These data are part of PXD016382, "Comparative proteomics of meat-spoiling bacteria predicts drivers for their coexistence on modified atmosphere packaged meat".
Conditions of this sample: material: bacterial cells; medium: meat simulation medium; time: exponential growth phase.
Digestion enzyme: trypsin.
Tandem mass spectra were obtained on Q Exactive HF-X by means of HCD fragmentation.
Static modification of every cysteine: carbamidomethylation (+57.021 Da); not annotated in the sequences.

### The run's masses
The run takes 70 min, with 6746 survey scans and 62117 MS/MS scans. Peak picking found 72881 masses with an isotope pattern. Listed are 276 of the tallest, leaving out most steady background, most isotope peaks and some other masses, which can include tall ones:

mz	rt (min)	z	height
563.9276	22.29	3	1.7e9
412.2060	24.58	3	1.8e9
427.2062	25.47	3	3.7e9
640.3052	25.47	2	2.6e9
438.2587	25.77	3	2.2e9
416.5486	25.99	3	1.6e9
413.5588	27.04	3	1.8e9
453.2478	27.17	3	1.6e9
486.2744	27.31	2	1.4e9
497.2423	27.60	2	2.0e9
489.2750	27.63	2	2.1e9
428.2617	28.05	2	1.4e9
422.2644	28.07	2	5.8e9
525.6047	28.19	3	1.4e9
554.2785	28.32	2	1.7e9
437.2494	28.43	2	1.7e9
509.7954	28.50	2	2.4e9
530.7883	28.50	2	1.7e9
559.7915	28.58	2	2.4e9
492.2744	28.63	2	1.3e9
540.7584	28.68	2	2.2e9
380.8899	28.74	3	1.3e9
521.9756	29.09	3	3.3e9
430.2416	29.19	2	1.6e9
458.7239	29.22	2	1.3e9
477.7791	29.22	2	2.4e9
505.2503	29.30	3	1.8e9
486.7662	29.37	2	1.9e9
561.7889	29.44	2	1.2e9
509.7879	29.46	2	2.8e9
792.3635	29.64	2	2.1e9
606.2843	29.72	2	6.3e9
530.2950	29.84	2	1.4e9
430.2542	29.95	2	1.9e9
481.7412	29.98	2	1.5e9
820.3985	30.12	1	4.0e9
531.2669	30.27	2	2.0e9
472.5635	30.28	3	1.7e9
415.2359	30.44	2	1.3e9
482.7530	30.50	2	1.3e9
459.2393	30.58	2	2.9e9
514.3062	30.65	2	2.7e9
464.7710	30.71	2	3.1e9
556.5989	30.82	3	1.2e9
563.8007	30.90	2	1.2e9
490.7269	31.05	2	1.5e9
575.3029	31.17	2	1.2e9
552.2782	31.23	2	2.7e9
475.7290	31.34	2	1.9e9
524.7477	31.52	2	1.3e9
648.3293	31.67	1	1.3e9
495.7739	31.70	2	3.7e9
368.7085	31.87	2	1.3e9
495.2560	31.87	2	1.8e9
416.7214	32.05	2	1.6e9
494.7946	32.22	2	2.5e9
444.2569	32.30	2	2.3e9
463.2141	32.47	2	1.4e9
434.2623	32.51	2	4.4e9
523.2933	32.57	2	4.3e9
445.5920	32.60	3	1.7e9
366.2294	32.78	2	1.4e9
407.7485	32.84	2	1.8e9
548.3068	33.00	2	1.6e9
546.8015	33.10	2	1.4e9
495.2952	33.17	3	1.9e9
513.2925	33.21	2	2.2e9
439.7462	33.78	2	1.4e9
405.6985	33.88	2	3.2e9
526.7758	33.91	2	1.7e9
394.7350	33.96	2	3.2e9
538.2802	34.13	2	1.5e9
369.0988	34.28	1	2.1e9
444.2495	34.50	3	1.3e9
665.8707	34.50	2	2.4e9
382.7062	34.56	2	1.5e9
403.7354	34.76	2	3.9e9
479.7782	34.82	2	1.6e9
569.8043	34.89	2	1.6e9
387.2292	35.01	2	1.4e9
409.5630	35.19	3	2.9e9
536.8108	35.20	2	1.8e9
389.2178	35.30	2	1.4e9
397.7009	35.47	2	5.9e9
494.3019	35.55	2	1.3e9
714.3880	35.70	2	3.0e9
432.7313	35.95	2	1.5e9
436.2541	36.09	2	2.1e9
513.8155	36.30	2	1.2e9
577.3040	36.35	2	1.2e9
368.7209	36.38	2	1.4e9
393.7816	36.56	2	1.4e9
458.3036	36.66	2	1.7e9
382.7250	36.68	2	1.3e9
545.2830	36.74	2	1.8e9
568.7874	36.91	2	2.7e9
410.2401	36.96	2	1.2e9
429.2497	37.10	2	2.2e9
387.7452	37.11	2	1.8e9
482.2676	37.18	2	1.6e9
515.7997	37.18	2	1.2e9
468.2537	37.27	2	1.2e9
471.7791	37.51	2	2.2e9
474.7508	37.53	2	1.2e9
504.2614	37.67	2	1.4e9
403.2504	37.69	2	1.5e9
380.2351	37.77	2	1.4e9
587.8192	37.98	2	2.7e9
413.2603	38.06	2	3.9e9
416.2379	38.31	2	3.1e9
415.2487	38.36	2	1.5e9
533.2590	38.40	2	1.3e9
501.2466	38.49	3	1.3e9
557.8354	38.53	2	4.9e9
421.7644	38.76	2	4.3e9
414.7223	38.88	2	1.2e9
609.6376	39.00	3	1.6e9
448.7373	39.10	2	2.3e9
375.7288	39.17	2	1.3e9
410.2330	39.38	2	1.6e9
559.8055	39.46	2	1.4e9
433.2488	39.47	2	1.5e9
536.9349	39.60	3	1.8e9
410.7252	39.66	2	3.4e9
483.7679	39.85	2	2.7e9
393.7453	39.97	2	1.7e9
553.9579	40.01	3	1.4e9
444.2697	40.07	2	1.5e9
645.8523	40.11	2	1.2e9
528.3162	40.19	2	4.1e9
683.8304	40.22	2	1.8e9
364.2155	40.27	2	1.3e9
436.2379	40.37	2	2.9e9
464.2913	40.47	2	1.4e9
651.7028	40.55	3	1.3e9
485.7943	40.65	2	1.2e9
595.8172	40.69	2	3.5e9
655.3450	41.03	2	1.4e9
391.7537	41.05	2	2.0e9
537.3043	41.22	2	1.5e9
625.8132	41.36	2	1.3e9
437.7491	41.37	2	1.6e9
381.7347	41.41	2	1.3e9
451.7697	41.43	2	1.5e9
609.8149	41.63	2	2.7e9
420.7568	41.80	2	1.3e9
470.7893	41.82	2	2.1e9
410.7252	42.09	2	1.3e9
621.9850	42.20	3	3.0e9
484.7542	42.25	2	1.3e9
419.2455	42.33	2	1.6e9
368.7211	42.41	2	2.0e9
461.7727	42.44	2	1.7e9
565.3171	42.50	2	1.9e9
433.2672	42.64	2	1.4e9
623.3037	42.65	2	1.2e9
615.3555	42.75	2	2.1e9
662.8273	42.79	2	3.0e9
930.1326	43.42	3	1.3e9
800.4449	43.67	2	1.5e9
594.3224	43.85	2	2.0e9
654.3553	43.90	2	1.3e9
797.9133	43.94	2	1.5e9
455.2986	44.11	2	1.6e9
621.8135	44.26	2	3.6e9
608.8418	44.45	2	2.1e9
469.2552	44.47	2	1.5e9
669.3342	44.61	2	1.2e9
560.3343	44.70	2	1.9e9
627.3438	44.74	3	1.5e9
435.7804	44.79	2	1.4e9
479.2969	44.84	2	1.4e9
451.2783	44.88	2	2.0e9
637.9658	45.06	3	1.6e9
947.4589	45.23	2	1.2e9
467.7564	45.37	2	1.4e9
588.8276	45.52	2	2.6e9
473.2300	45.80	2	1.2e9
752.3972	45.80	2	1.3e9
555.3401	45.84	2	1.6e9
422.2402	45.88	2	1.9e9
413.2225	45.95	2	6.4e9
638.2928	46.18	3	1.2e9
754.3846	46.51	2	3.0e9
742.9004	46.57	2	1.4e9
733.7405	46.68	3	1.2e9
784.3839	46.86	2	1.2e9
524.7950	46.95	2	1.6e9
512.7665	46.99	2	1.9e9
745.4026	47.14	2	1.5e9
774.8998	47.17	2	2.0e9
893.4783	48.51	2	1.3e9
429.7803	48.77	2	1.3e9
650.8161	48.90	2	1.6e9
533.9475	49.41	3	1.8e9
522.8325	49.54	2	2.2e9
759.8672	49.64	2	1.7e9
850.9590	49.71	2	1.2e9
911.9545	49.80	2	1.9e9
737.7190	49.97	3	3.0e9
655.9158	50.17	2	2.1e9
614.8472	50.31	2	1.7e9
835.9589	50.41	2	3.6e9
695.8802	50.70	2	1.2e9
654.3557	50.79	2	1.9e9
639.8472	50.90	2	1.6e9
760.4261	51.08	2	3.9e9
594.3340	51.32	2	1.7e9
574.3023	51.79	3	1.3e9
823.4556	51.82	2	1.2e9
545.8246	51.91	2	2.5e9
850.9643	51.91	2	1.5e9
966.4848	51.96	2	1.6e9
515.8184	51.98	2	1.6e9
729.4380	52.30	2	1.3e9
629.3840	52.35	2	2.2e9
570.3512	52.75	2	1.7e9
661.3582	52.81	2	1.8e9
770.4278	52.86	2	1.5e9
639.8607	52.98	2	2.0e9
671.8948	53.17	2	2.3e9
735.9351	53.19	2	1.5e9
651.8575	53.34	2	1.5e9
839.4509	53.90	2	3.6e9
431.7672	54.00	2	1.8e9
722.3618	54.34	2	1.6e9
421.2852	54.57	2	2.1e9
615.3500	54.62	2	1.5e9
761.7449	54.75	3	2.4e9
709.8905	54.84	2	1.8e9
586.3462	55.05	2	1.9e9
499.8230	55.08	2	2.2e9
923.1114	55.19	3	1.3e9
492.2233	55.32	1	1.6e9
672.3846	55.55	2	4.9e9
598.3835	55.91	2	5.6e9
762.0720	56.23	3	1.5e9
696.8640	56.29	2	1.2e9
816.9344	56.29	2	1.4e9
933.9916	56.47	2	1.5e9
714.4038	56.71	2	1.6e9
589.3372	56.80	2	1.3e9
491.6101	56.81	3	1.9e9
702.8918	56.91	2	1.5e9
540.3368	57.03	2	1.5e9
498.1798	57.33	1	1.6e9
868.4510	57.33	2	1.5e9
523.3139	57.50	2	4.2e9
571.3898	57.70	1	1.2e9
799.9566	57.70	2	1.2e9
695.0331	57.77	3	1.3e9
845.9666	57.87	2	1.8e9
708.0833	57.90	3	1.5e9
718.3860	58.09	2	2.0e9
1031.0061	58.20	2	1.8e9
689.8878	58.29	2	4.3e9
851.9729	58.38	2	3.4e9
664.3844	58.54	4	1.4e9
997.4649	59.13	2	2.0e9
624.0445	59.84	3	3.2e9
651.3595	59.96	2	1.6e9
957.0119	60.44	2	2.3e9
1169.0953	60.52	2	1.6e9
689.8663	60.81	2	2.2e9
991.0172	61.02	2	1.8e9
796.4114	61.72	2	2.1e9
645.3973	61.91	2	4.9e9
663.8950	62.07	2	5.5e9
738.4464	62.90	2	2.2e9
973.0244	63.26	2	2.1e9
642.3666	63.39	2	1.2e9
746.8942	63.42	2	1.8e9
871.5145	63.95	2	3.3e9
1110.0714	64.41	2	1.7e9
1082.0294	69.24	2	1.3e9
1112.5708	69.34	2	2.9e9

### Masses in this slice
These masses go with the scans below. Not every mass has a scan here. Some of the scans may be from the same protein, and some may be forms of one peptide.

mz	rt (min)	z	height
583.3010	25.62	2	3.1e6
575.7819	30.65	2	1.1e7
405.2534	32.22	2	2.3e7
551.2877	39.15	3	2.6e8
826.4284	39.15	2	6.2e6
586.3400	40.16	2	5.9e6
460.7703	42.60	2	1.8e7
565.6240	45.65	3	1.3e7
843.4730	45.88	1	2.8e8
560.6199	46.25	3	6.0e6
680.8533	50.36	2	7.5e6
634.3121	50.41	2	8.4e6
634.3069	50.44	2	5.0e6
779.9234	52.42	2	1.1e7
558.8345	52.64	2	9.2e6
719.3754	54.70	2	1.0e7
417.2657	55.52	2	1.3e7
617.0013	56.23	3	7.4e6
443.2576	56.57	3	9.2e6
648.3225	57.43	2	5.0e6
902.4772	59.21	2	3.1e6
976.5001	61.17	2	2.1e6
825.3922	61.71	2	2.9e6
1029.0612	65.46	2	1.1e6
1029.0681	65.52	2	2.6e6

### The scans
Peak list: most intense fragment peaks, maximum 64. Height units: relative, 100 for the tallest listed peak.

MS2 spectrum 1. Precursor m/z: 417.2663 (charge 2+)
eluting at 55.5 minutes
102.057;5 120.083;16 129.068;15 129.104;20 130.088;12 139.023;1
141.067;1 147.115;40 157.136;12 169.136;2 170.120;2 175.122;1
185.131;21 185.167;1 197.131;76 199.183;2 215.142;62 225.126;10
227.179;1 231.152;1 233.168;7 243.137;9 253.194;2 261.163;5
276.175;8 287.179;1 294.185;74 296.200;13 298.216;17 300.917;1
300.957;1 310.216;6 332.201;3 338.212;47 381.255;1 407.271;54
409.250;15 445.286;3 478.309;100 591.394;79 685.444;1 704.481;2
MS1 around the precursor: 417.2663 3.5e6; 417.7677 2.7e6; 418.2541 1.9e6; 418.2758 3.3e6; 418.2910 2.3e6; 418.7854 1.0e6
Ion assignments: 147.115: y(1), 294.185: y(2), 407.271: y(3), 478.309: y(4), 591.394: y(5), 296.200: y(5)++, 704.481: y(6), 243.137: b(2), 129.104: y(1)-H2O, 130.088: y(1)-NH3, 276.175: y(2)-H2O, 225.126: b(2)-H2O, 338.212: b(3)-H2O, 409.250: b(4)-H2O, 102.057: a(1), 215.142: a(2), 157.136: int(LA-CO), 185.131: int(LA), 199.183: int(IL-CO), 227.179: int(IL), 233.168: int(LF-CO), 261.163: int(LF), 298.216: int(ILA), 332.201: int(ALF), 445.286: int(LALF), 120.083: immonium F
Shortlist:
* EILALFK	very strong

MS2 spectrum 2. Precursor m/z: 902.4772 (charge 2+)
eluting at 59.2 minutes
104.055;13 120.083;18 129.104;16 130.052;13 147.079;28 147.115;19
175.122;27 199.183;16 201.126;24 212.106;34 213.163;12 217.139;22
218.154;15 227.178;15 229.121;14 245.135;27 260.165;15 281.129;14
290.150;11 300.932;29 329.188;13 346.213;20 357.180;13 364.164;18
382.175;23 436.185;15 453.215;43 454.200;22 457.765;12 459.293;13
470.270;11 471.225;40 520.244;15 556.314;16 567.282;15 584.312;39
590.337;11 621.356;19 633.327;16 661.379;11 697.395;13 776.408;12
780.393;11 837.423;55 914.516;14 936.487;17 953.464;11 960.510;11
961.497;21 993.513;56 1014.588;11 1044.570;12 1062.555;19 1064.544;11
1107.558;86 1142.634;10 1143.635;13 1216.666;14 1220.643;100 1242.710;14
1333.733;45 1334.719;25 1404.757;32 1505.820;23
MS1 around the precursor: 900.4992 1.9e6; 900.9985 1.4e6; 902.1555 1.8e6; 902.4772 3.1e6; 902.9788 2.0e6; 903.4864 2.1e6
Ion assignments: 175.122: y(1), 290.150: y(2), 520.244: y(4), 633.327: y(5), 780.393: y(6), 837.423: y(7), 936.487: y(8), 993.513: y(9), 1107.558: y(10), 1220.643: y(11), 1333.733: y(12), 1404.757: y(13), 1505.820: y(14), 212.106: b(2), 471.225: b(5), 584.312: b(6), 697.395: b(7), 281.129: b(3)-H2O, 382.175: b(4)-H2O, 453.215: b(5)-H2O, 454.200: b(5)-NH3, 567.282: b(6)-NH3, 556.314: a(6), 199.183: int(IL-CO), 227.178: int(IL), 357.180: int(PSTA), 470.270: int(PSTAI), 120.083: immonium F
Shortlist:
* NPSTAILNGVGFLTEDR	very strong

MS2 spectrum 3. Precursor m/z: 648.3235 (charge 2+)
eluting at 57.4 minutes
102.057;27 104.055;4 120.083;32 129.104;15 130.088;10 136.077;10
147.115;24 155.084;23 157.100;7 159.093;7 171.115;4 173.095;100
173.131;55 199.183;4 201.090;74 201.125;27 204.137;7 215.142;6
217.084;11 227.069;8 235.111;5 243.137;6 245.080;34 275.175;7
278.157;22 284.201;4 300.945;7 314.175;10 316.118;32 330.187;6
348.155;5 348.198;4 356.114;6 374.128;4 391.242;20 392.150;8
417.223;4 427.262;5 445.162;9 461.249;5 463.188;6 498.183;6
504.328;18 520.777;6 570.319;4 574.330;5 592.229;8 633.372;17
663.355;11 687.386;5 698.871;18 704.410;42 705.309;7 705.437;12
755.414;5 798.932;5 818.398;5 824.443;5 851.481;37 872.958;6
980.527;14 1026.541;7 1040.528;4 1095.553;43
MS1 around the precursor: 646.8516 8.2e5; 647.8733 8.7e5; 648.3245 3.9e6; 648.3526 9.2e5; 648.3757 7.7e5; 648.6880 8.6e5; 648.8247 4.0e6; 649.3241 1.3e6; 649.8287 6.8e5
Ion assignments: 147.115: y(1), 278.157: y(2), 391.242: y(3), 504.328: y(4), 633.372: y(5), 704.410: y(6), 851.481: y(7), 980.527: y(8), 1095.553: y(9), 201.090: b(2), 316.118: b(3), 445.162: b(4), 592.229: b(5), 129.104: y(1)-H2O, 130.088: y(1)-NH3, 687.386: y(6)-NH3, 173.095: a(2), 215.142: int(EL-CO), 217.084: int(ED-CO), 227.069: int(ED-H2O), 243.137: int(EL), 245.080: int(ED), 314.175: int(AEL), 392.150: int(DEF), 427.262: int(AELL), 461.249: int(FAEL), 463.188: int(DEFA), 102.057: immonium E, 104.055: immonium M, 120.083: immonium F
Shortlist:
* AEDEFAELLMK	very strong

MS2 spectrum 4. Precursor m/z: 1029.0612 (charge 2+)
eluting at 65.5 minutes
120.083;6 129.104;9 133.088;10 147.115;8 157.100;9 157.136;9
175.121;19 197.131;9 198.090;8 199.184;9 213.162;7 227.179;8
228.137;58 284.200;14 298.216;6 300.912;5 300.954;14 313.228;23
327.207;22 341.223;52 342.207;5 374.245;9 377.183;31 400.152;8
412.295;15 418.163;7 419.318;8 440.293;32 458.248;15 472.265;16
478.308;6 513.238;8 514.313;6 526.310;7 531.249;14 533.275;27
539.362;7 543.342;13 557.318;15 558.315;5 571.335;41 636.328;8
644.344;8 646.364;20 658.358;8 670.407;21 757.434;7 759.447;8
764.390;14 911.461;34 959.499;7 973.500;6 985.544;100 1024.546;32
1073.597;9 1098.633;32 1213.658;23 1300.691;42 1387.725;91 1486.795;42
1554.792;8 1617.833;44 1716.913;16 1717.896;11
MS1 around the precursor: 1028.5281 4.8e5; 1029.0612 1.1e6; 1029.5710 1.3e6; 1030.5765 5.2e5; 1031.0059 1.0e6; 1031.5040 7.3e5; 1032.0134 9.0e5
Ion assignments: 175.121: y(1), 377.183: y(3), 533.275: y(5), 646.364: y(6), 759.447: y(7), 985.544: y(9), 1098.633: y(10), 1213.658: y(11), 1300.691: y(12), 1387.725: y(13), 1486.795: y(14), 1617.833: y(15), 1716.913: y(16), 157.100: b(2), 228.137: b(3), 341.223: b(4), 440.293: b(5), 571.335: b(6), 670.407: b(7), 757.434: b(8), 959.499: b(10), 129.104: a(2), 313.228: a(4), 412.295: a(5), 543.342: a(6), 199.184: int(IL-CO), 213.162: int(IV), 227.179: int(IL), 284.200: int(VAI)
Shortlist:
* GVAIVMVSSDLPEILGVSDR	very strong

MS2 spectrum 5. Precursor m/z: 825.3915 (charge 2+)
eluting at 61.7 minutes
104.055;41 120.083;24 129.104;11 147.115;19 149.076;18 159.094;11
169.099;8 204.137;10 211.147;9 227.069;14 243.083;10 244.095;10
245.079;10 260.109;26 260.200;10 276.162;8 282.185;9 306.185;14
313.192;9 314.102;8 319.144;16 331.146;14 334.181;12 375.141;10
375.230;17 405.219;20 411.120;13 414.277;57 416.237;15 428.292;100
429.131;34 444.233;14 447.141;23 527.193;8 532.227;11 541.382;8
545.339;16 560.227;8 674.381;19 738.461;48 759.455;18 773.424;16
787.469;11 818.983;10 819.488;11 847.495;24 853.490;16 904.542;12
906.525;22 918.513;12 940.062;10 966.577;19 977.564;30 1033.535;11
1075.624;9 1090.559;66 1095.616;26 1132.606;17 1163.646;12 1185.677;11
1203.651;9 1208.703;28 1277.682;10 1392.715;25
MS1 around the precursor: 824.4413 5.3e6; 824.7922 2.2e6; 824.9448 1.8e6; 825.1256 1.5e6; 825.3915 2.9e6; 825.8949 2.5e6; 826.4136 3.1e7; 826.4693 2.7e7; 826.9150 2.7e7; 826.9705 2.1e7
Ion assignments: 147.115: y(1), 276.162: y(2), 375.230: y(3), 545.339: y(5), 674.381: y(6), 787.469: y(7), 918.513: y(8), 1033.535: y(9), 1090.559: y(10), 1203.651: y(11), 245.079: b(2), 447.141: b(4), 560.227: b(5), 129.104: y(1)-H2O, 227.069: b(2)-H2O, 314.102: b(3)-H2O, 429.131: b(4)-H2O, 104.055: immonium M
Shortlist:
* EDSDIGDMIEGLVEK	very strong

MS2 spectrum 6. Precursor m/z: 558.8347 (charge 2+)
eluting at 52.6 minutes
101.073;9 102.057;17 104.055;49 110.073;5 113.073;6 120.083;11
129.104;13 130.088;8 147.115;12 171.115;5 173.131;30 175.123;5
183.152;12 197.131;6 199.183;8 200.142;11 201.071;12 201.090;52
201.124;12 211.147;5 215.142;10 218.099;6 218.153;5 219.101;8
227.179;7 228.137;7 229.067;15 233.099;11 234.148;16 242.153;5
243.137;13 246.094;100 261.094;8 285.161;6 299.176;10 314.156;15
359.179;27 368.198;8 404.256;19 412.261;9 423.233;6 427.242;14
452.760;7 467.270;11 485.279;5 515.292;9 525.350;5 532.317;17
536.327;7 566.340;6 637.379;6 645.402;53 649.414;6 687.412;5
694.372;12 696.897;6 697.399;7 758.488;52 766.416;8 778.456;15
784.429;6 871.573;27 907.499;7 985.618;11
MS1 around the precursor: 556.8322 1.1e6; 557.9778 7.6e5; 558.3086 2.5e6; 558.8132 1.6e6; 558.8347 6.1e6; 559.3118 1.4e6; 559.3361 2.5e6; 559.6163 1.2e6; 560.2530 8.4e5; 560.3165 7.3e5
Ion assignments: 147.115: y(1), 234.148: y(2), 404.256: y(4), 532.317: y(5), 645.402: y(6), 758.488: y(7), 871.573: y(8), 985.618: y(9), 246.094: b(2), 359.179: b(3), 129.104: y(1)-H2O, 130.088: y(1)-NH3, 515.292: y(5)-NH3, 229.067: b(2)-NH3, 218.099: a(2), 171.115: int(GI), 199.183: int(IL-CO), 200.142: int(NI-CO), 227.179: int(IL), 228.137: int(NI), 242.153: int(LQ), 299.176: int(LQG), 412.261: int(LLQG), 101.073: immonium Q, 104.055: immonium M
Shortlist:
* MNILLQGISK	very strong

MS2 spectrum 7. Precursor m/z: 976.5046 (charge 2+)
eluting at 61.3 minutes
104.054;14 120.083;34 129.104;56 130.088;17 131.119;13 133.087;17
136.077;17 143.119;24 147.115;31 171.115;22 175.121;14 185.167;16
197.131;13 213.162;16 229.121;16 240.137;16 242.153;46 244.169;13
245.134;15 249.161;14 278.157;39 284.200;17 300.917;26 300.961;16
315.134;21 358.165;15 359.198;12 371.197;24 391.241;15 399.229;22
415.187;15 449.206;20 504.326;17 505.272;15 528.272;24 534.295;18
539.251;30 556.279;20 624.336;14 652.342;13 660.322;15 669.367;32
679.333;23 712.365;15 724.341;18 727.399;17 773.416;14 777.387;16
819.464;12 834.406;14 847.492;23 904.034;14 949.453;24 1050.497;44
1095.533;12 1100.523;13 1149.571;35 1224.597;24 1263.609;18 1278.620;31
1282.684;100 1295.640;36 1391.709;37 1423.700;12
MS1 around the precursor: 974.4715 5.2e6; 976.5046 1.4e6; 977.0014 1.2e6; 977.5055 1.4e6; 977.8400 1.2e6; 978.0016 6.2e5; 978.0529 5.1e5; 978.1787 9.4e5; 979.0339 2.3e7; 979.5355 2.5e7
Ion assignments: 147.115: y(1), 278.157: y(2), 391.241: y(3), 504.326: y(4), 1095.533: y(9), 1224.597: y(10), 1295.640: y(11), 712.365: y(12)++, 834.406: y(14)++, 171.115: b(2), 284.200: b(3), 399.229: b(4), 528.272: b(5), 727.399: b(7), 1100.523: b(10), 724.341: b(13)++, 129.104: y(1)-H2O, 130.088: y(1)-NH3, 1278.620: y(11)-NH3, 143.119: a(2), 358.165: int(IDE), 104.054: immonium M, 120.083: immonium F
Shortlist:
* GIIDEKAEDEFAELLMK as its M+1 isotope	very strong

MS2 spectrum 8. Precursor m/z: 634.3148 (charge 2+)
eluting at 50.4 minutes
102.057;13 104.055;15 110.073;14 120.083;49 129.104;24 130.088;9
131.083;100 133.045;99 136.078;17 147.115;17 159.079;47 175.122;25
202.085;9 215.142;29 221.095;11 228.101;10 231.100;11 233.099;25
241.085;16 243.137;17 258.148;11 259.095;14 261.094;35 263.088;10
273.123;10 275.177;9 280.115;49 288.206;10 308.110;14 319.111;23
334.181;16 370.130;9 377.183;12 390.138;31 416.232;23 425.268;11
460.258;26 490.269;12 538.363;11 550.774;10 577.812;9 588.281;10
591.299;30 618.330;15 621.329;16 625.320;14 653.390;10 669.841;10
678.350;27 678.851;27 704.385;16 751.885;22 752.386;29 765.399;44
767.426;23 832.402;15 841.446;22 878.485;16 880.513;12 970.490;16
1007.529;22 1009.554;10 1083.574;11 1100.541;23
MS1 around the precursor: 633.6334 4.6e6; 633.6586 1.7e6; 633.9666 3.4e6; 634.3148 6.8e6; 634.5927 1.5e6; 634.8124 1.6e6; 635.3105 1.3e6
Ion assignments: 175.122: y(1), 377.183: y(3), 490.269: y(4), 618.330: y(5), 765.399: y(6), 878.485: y(7), 1007.529: y(8), 261.094: b(2), 390.138: b(3), 273.123: y(2)-NH3, 233.099: a(2), 102.057: immonium E, 104.055: immonium M, 120.083: immonium F
Shortlist:
* MEEIFQISDR	very strong

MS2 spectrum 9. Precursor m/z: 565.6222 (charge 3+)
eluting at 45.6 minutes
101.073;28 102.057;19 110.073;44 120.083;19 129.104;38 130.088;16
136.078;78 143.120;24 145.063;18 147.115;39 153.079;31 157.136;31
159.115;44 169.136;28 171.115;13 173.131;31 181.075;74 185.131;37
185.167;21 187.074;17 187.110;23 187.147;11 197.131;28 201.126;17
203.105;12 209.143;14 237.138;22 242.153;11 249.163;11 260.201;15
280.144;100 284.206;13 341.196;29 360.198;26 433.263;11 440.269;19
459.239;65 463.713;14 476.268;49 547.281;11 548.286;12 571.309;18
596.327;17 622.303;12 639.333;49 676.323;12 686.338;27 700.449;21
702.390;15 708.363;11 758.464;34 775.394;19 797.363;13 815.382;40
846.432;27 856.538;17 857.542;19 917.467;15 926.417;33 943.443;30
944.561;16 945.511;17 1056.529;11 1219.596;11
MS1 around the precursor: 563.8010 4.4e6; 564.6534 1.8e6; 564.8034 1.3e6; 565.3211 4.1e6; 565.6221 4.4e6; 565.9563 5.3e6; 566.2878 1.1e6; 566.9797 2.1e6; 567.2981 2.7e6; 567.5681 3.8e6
Ion assignments: 147.115: y(1), 341.196: y(3), 440.269: y(4), 571.309: y(5), 686.338: y(6), 815.382: y(7), 943.443: y(8), 1056.529: y(9), 1219.596: y(10), 708.363: y(12)++, 181.075: b(1), 280.144: b(2), 476.268: b(4), 639.333: b(5), 129.104: y(1)-H2O, 130.088: y(1)-NH3, 926.417: y(8)-NH3, 463.713: y(8)-NH3++, 153.079: a(1), 169.136: int(VP-CO), 197.131: int(VP), 242.153: int(IQ), 360.198: int(PVY), 101.073: immonium Q, 102.057: immonium E, 110.073: immonium H, 136.078: immonium Y
Shortlist:
* (carb)-HVPVYIQEDMVGHK	strong

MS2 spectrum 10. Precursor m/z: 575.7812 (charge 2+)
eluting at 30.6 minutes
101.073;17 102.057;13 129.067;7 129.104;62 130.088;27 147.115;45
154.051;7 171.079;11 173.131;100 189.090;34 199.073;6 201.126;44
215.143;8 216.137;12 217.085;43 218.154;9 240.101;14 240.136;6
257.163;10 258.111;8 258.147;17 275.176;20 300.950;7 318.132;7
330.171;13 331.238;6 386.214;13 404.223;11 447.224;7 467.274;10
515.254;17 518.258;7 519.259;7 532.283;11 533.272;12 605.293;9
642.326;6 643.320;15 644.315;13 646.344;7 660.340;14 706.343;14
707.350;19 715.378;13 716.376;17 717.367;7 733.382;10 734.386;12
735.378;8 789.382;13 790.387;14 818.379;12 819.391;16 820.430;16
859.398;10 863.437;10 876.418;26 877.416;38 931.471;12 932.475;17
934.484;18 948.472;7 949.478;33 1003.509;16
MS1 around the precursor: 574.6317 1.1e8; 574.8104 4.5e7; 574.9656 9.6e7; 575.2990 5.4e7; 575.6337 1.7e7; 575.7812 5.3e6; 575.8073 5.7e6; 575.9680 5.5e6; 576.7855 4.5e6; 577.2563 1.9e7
Ion assignments: 147.115: y(1), 863.437: y(7), 934.484: y(8), 217.085: b(2), 130.088: y(1)-NH3, 199.073: b(2)-H2O, 189.090: a(2)
Shortlist:
* SEATQENIMK	strong

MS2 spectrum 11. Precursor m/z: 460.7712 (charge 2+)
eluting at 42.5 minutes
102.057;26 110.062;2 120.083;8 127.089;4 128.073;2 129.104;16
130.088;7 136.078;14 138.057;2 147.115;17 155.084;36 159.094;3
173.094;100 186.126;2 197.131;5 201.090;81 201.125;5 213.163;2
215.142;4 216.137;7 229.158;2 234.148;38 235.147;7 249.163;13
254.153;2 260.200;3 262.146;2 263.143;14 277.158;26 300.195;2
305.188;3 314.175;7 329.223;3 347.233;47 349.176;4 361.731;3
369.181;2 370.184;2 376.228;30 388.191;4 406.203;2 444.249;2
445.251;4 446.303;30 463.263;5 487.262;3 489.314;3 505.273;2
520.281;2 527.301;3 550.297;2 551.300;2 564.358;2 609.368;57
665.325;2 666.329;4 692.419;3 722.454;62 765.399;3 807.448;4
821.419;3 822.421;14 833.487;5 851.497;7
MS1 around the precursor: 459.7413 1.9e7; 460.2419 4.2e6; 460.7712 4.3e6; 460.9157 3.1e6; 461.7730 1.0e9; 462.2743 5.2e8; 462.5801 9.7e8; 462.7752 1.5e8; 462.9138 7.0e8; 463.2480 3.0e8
Ion assignments: 564.358: y(4), 692.419: y(5), 807.448: y(6), 201.125: a(2), 136.078: immonium Y
Shortlist:
* IDQLYLR	weak

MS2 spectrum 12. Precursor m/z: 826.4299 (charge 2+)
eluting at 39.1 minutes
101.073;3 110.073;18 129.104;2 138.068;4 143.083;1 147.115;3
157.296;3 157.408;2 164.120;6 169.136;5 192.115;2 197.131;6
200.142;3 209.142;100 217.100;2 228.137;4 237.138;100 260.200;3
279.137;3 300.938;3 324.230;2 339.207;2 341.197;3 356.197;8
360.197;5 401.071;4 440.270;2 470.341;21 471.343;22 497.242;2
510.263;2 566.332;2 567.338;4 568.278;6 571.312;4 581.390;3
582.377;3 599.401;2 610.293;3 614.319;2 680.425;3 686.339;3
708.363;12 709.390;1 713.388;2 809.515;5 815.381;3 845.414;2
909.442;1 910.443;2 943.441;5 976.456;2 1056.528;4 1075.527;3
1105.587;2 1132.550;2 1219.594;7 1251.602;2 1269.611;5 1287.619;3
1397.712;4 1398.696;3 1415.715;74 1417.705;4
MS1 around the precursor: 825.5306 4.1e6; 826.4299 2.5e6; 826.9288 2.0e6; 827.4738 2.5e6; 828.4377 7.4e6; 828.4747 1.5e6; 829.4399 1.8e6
Relative to scan 9, the neutral mass is about 43.00 Da lighter. Recurring here: that scan's y(4), y(5), y(6), y(7), y(8), y(9), y(10) and y(12)++. Shifted by that mass: that scan's b(2) to 237.138.
Ion assignments: 147.115: y(1), 341.197: y(3), 440.270: y(4), 571.312: y(5), 686.339: y(6), 815.381: y(7), 943.441: y(8), 1056.528: y(9), 1219.594: y(10), 1415.715: y(12), 708.363: y(12)++, 237.138: b(2), 129.104: y(1)-H2O, 1397.712: y(12)-H2O, 1398.696: y(12)-NH3, 209.142: a(2), 169.136: int(VP-CO), 197.131: int(VP), 360.197: int(PVY), 101.073: immonium Q, 110.073: immonium H
Shortlist:
* HVPVYIQEDMVGHK	very strong

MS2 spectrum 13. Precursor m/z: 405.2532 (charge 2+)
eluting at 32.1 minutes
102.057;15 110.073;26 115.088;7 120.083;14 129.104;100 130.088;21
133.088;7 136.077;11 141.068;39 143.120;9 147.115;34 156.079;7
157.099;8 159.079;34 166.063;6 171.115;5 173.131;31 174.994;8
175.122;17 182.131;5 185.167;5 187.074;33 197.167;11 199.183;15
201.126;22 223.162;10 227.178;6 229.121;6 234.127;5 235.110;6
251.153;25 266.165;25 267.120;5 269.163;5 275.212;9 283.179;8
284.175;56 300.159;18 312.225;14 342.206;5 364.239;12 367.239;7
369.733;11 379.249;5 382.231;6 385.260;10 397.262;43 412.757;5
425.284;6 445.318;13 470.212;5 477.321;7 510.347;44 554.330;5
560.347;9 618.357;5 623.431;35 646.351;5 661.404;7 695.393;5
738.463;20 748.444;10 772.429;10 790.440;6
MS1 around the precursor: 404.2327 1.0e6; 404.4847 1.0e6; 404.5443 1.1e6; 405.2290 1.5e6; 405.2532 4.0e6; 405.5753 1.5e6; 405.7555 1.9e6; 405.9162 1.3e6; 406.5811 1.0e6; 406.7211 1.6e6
Ion assignments: 147.115: y(1), 284.175: y(2), 397.262: y(3), 510.347: y(4), 623.431: y(5), 738.463: y(6), 369.733: y(6)++, 187.074: b(2), 300.159: b(3), 129.104: y(1)-H2O, 130.088: y(1)-NH3, 266.165: y(2)-H2O, 379.249: y(3)-H2O, 159.079: a(2), 342.206: int(DLI), 364.239: int(IIH), 477.321: int(LIIH), 110.073: immonium H
Shortlist:
* ADLIIHK	very strong

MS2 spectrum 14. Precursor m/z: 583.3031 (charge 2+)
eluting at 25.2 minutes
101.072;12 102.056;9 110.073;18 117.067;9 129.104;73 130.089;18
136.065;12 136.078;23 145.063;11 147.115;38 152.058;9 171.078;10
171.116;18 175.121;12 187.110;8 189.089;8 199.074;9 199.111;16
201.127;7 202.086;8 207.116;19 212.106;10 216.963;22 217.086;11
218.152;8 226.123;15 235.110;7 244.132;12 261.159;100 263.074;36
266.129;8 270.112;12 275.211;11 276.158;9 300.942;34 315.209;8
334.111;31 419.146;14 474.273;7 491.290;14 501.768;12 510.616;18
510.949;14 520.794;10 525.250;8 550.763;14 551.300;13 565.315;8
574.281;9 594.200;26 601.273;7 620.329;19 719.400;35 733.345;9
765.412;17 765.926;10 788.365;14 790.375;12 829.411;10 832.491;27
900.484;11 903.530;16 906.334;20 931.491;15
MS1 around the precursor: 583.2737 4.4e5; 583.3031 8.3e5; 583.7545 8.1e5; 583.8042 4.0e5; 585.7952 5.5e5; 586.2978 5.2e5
Ion assignments: 147.115: y(1), 275.211: y(2), 491.290: y(4), 620.329: y(5), 719.400: y(6), 832.491: y(7), 903.530: y(8), 263.074: b(2), 334.111: b(3), 129.104: y(1)-H2O, 130.089: y(1)-NH3, 199.074: b(2)-CH4SO, 270.112: b(3)-CH4SO, 551.300: precursor-CH4SO++, 102.056: immonium E
Shortlist:
* M(ox)DALVESEKK	very strong

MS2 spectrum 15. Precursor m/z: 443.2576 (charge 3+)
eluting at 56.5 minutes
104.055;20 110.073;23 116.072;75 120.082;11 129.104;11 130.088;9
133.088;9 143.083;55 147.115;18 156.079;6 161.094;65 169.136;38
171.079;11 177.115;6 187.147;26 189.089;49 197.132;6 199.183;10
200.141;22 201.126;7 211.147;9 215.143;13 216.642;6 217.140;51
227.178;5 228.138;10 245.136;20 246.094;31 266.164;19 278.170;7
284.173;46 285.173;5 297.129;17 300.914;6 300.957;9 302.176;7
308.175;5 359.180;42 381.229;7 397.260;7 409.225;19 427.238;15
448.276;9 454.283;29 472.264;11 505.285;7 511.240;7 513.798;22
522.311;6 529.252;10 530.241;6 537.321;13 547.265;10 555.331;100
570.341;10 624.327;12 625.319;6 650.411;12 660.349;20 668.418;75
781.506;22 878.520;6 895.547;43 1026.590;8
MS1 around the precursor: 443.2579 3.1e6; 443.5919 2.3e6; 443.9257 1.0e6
Ion assignments: 147.115: y(1), 284.173: y(2), 397.260: y(3), 454.283: y(4), 555.331: y(5), 278.170: y(5)++, 668.418: y(6), 781.506: y(7), 895.547: y(8), 448.276: y(8)++, 1026.590: y(9), 513.798: y(9)++, 570.341: y(10)++, 189.089: b(2), 302.176: b(3), 547.265: b(5), 660.349: b(6), 129.104: y(1)-H2O, 130.088: y(1)-NH3, 266.164: y(2)-H2O, 537.321: y(5)-H2O, 650.411: y(6)-H2O, 878.520: y(8)-NH3, 505.285: y(9)-NH3++, 171.079: b(2)-H2O, 529.252: b(5)-H2O, 161.094: a(2), 187.147: int(TL-CO), 197.132: int(TL-H2O), 199.183: int(IL-CO), 200.141: int(NI-CO), 215.143: int(TL), 217.140: int(LM-CO), 227.178: int(IL), 228.138: int(NI), 245.136: int(LM), 246.094: int(MN), 308.175: int(GLH), 359.180: int(LMN), 409.225: int(TGLH), 472.264: int(LMNI), 104.055: immonium M, 110.073: immonium H
Shortlist:
* STLMNILTGLHK	very strong

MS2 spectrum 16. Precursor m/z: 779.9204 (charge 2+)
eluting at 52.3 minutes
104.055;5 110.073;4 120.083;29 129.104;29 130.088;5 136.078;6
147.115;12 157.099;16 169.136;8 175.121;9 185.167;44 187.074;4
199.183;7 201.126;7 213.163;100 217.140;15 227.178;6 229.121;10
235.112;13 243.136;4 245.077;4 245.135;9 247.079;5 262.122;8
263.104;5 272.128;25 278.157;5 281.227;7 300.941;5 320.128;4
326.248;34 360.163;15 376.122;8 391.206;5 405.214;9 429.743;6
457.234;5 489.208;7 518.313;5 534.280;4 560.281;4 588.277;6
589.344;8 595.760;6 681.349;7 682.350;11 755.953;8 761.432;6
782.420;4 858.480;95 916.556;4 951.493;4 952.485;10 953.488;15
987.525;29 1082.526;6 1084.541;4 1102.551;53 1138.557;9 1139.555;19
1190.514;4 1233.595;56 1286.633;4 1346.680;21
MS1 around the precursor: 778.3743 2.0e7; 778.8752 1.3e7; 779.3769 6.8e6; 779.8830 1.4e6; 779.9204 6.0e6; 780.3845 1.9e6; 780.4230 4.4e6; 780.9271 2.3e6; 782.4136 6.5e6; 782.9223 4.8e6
Ion assignments: 175.121: y(1), 405.214: y(3), 589.344: y(5), 761.432: y(7), 858.480: y(8), 429.743: y(8)++, 987.525: y(9), 1102.551: y(10), 1233.595: y(11), 1346.680: y(12), 213.163: b(2), 326.248: b(3), 1084.541: y(10)-H2O, 952.485: b(9)-H2O, 185.167: a(2), 199.183: int(LI-CO), 217.140: int(IM-CO), 227.178: int(LI), 245.135: int(IM), 247.079: int(MD), 360.163: int(IMD), 376.122: int(MDE), 489.208: int(IMDE), 104.055: immonium M
Shortlist:
* VLIMDEPTAALTER	very strong

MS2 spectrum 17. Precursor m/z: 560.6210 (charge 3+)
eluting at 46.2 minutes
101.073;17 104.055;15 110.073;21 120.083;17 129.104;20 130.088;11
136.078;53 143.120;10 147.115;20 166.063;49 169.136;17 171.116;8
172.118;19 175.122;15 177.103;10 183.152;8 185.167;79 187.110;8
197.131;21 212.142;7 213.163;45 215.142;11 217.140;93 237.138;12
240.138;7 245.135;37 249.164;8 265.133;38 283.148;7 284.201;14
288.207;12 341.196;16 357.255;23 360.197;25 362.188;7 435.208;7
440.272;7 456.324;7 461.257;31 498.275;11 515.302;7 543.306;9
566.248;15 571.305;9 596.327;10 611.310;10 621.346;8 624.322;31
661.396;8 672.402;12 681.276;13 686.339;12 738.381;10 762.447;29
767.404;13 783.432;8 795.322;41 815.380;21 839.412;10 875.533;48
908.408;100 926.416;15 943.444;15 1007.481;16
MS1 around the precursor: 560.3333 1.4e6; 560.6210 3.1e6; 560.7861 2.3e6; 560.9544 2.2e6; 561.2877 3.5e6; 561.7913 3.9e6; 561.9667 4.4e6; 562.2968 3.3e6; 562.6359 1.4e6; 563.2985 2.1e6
Against scan 12, the neutral mass is about 28.00 Da heavier. Recurring here: scan 12's y(1), y(3), y(4), y(5), y(6), y(7) and y(8). Moved by the same mass: scan 12's b(2) to 265.133.
Ion assignments: 147.115: y(1), 341.196: y(3), 440.272: y(4), 571.305: y(5), 686.339: y(6), 815.380: y(7), 943.444: y(8), 166.063: b(1), 265.133: b(2), 362.188: b(3), 461.257: b(4), 624.322: b(5), 129.104: y(1)-H2O, 130.088: y(1)-NH3, 926.416: y(8)-NH3, 237.138: a(2), 596.327: a(5), 360.197: int(PVY), 101.073: immonium Q, 104.055: immonium M, 110.073: immonium H, 136.078: immonium Y
Shortlist:
* (fo)-HVPVYIQEDMVGHK	strong

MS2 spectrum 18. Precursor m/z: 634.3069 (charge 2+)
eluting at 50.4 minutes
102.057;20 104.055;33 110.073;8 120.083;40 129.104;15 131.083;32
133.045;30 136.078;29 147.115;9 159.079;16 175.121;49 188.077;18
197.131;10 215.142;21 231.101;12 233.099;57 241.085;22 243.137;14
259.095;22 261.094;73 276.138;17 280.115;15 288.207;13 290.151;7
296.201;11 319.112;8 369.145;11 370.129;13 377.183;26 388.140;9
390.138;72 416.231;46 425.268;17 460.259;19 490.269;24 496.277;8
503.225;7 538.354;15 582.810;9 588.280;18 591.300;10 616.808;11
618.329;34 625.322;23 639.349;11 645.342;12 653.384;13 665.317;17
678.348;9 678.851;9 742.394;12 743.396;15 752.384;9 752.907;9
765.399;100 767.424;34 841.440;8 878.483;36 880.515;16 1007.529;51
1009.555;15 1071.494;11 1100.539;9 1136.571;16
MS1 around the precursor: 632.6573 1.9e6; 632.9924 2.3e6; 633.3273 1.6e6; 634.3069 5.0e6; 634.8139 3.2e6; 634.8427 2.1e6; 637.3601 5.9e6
The same precursor as scan 8 and at about the same time. Shared peaks include that scan's b(3), y(1), y(3), y(4), y(5), y(6), y(7) and y(8).
Ion assignments: 175.121: y(1), 290.151: y(2), 377.183: y(3), 490.269: y(4), 618.329: y(5), 765.399: y(6), 878.483: y(7), 1007.529: y(8), 1136.571: y(9), 261.094: b(2), 390.138: b(3), 503.225: b(4), 233.099: a(2), 215.142: int(EI-CO), 231.101: int(EE-CO), 241.085: int(EE-H2O), 243.137: int(EI), 259.095: int(EE), 276.138: int(FQ), 102.057: immonium E, 104.055: immonium M, 120.083: immonium F
Shortlist:
* MEEIFQISDR	strong

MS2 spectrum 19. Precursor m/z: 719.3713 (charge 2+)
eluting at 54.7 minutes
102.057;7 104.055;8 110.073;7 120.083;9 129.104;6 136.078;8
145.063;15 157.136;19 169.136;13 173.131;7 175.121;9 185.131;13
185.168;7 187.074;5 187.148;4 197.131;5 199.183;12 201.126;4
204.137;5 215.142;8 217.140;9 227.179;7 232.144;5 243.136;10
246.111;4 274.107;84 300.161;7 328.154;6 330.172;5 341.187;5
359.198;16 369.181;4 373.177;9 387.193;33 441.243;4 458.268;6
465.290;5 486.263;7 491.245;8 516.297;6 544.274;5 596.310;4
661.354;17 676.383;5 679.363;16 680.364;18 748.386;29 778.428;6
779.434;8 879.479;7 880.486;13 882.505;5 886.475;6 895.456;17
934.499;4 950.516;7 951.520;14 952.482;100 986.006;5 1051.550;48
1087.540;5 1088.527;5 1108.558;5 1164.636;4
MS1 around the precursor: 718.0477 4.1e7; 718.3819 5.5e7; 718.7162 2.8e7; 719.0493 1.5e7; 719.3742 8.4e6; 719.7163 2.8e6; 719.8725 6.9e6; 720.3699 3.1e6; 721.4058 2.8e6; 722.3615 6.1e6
Ion assignments: 175.121: y(1), 232.144: y(2), 491.245: y(5), 661.354: y(7), 748.386: y(8), 895.456: y(9), 952.482: y(10), 1051.550: y(11), 1164.636: y(12), 145.063: b(2), 274.107: b(3), 387.193: b(4), 486.263: b(5), 369.181: b(4)-H2O, 246.111: a(3), 359.198: a(4), 458.268: a(5), 187.074: int(GE), 215.142: int(EI-CO), 243.136: int(EI), 300.161: int(GEI), 102.057: immonium E, 104.055: immonium M, 120.083: immonium F
Shortlist:
* SGEIVGFSGLMGAGR	very strong

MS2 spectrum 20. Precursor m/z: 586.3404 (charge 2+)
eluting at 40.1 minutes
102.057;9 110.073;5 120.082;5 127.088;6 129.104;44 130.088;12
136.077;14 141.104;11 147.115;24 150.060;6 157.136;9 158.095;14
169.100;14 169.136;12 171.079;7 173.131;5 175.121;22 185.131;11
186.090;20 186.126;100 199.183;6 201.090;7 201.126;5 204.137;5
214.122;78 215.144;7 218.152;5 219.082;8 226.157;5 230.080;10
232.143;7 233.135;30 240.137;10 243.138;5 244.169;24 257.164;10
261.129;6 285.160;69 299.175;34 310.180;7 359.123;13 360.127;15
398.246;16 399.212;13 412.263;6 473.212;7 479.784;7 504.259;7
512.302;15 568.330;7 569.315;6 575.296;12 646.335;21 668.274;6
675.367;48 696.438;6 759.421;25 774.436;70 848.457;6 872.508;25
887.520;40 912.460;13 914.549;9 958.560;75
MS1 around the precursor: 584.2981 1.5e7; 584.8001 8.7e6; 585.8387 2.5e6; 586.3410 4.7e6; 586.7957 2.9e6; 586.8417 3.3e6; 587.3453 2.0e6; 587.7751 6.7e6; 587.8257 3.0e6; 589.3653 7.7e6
Ion assignments: 175.121: y(1), 399.212: y(3), 512.302: y(4), 675.367: y(5), 774.436: y(6), 887.520: y(7), 958.560: y(8), 479.784: y(8)++, 214.122: b(2), 285.160: b(3), 398.246: b(4), 158.095: y(1)-NH3, 186.126: a(2), 257.164: a(3), 157.136: int(AI-CO), 173.131: int(IS-CO), 185.131: int(AI), 201.126: int(IS), 110.073: immonium H, 136.077: immonium Y
Shortlist:
* NVAIVYISHR	very strong
Further peaks fit a co-eluting peptide: NAIILAAGQGSR/2 at m/z 585.84, with 186.090: b(2), 299.175: b(3), 412.263: b(4), 504.259: y(5), 575.296: y(6), 646.335: y(7), 759.421: y(8), 872.508: y(9)

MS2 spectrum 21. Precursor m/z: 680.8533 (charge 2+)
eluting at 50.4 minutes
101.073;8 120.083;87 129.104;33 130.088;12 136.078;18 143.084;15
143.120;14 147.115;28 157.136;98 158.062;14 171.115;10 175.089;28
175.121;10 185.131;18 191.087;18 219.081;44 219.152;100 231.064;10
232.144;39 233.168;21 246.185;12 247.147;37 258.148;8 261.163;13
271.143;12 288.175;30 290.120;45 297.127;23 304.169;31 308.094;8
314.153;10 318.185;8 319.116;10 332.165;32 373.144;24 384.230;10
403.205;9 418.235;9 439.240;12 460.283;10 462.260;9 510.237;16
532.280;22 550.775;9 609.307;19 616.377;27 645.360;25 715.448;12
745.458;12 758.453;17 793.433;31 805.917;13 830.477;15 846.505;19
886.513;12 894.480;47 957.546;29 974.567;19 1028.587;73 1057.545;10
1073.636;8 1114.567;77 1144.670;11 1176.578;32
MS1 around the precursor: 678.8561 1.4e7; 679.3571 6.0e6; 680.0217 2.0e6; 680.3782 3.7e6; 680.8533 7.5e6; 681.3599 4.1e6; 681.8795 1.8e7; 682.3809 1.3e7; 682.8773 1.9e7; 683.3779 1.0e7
Ion assignments: 175.121: y(1), 232.144: y(2), 510.237: y(4), 609.307: y(5), 793.433: y(7), 894.480: y(8), 1057.545: y(9), 1114.567: y(10), 247.147: b(2), 304.169: b(3), 332.165: y(6)-NH3++, 219.152: a(2), 120.083: immonium F, 136.078: immonium Y
Shortlist:
* FVGYTIAVYDGR	very strong

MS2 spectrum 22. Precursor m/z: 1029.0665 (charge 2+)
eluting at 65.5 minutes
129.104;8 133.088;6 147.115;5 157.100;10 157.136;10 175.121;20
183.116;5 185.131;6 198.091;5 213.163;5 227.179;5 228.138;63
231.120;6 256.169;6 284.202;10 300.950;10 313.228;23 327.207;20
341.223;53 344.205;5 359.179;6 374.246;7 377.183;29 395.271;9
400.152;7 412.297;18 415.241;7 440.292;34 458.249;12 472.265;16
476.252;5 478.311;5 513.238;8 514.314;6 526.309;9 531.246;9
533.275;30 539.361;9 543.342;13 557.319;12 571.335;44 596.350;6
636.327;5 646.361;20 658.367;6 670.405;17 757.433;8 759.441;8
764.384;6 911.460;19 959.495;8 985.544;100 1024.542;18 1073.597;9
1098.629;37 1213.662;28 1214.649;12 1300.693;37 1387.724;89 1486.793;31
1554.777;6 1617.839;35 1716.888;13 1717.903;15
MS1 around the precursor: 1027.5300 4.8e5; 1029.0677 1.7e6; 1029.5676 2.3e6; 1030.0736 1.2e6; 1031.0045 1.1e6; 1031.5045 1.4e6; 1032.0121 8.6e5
Same precursor as scan 4 and at about the same time. Shared peaks include scan 4's y(7), y(9), y(10), y(11), y(12), y(13), y(14) and y(15).
Ion assignments: 175.121: y(1), 377.183: y(3), 476.252: y(4), 533.275: y(5), 646.361: y(6), 759.441: y(7), 985.544: y(9), 1098.629: y(10), 1213.662: y(11), 1300.693: y(12), 1387.724: y(13), 1486.793: y(14), 1617.839: y(15), 157.100: b(2), 228.138: b(3), 341.223: b(4), 440.292: b(5), 571.335: b(6), 670.405: b(7), 757.433: b(8), 959.495: b(10), 129.104: a(2), 313.228: a(4), 412.297: a(5), 543.342: a(6), 157.136: int(AI-CO), 185.131: int(AI), 213.163: int(IV), 227.179: int(IL), 231.120: int(VM), 284.202: int(VAI), 344.205: int(IVM), 415.241: int(AIVM)
Shortlist:
* GVAIVMVSSDLPEILGVSDR	very strong

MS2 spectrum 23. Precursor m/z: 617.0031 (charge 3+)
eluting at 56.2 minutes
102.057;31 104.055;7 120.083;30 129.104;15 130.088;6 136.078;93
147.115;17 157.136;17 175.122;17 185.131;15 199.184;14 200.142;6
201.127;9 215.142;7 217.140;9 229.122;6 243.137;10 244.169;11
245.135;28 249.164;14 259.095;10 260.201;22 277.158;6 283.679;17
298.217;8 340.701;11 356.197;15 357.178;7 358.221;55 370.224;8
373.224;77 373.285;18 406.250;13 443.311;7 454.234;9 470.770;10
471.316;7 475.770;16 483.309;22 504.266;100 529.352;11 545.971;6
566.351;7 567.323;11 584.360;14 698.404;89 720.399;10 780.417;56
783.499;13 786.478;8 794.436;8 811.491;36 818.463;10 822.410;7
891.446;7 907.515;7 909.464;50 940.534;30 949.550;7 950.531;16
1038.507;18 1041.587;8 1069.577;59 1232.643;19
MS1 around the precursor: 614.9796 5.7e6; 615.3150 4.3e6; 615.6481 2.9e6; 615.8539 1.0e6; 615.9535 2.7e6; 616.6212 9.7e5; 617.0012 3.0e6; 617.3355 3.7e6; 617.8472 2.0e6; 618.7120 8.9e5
Ion assignments: 175.122: y(1), 373.224: y(3), 504.266: y(4), 780.417: y(6), 909.464: y(7), 1038.507: y(8), 370.224: b(3), 483.309: b(4), 584.360: b(5), 698.404: b(6), 811.491: b(7), 406.250: b(7)++, 940.534: b(8), 470.770: b(8)++, 1069.577: b(9), 1232.643: b(10), 356.197: y(3)-NH3, 891.446: y(7)-H2O, 120.083: b(2)-NH3++, 566.351: b(5)-H2O, 283.679: b(5)-H2O++, 340.701: b(6)-H2O++, 783.499: a(7), 1041.587: a(9), 215.142: int(LT), 217.140: int(IM-CO), 243.137: int(LE), 245.135: int(IM), 249.164: int(YI-CO), 259.095: int(EE), 277.158: int(YI), 102.057: immonium E, 104.055: immonium M, 136.078: immonium Y
Shortlist:
* RVNLTNLEEYIMPTR	very strong

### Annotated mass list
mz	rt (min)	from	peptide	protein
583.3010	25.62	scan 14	M(ox)DALVESEKK	rpsS
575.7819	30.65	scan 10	SEATQENIMK	Sugar ABC transporter ATP-binding protein (A0AAW8RC61)
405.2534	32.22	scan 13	ADLIIHK	coaA
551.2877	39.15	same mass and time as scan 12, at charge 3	HVPVYIQEDMVGHK	rpsS
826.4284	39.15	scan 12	HVPVYIQEDMVGHK	rpsS
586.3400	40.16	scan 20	NVAIVYISHR	Sugar ABC transporter ATP-binding protein (A0AAW8RC61)
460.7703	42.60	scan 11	IDQLYLR (only a guess)	coaA, if the peptide is right
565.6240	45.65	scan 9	(carb)-HVPVYIQEDMVGHK	rpsS
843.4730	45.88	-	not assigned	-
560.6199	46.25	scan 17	(fo)-HVPVYIQEDMVGHK	rpsS
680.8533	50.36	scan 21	FVGYTIAVYDGR	rpsS
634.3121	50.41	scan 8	MEEIFQISDR	Sugar ABC transporter ATP-binding protein (A0AAW8RC61)
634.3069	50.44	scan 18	MEEIFQISDR	Sugar ABC transporter ATP-binding protein (A0AAW8RC61)
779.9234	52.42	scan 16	VLIMDEPTAALTER	Sugar ABC transporter ATP-binding protein (A0AAW8RC61)
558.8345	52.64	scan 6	MNILLQGISK	Sugar ABC transporter ATP-binding protein (A0AAW8RC61)
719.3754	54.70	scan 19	SGEIVGFSGLMGAGR	Sugar ABC transporter ATP-binding protein (A0AAW8RC61)
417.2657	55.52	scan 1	EILALFK	Sugar ABC transporter ATP-binding protein (A0AAW8RC61)
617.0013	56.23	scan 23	RVNLTNLEEYIMPTR	coaA
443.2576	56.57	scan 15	STLMNILTGLHK	Sugar ABC transporter ATP-binding protein (A0AAW8RC61)
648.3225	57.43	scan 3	AEDEFAELLMK	Sugar ABC transporter ATP-binding protein (A0AAW8RC61)
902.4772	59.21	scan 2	NPSTAILNGVGFLTEDR	Sugar ABC transporter ATP-binding protein (A0AAW8RC61)
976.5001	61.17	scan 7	GIIDEKAEDEFAELLMK as its M+1 isotope	Sugar ABC transporter ATP-binding protein (A0AAW8RC61)
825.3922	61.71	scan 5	EDSDIGDMIEGLVEK	Glycoside hydrolase family 125 protein (A0AAW8RCG2)
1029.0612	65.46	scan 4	GVAIVMVSSDLPEILGVSDR	Sugar ABC transporter ATP-binding protein (A0AAW8RC61)
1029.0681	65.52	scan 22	GVAIVMVSSDLPEILGVSDR	Sugar ABC transporter ATP-binding protein (A0AAW8RC61)

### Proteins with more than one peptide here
- Scans 1, 2, 3, 4, 6, 7, 8, 10, 15, 16, 18, 19, 20 and 22: 12 peptides of Sugar ABC transporter ATP-binding protein (MX635_05415, A0AAW8RC61). These scans cover residues 1-10, 42-53, 160-180, 189-208, 276-290, 319-335, 362-378, 443-462 and 478-487 of its 493 residues.
- Scans 9, 12, 14, 17 and 21: 3 peptides of Small ribosomal subunit protein uS19 (rpsS, A0A2R7ZUA7). These scans cover residues 19-28, 44-55 and 57-70 of its 92 residues.
- Scans 13 and 23: 2 peptides of Pantothenate kinase (coaA, A0AAW8R7T4). These scans cover residues 270-284 and 287-293 of its 307 residues. Scan 11 may belong here too.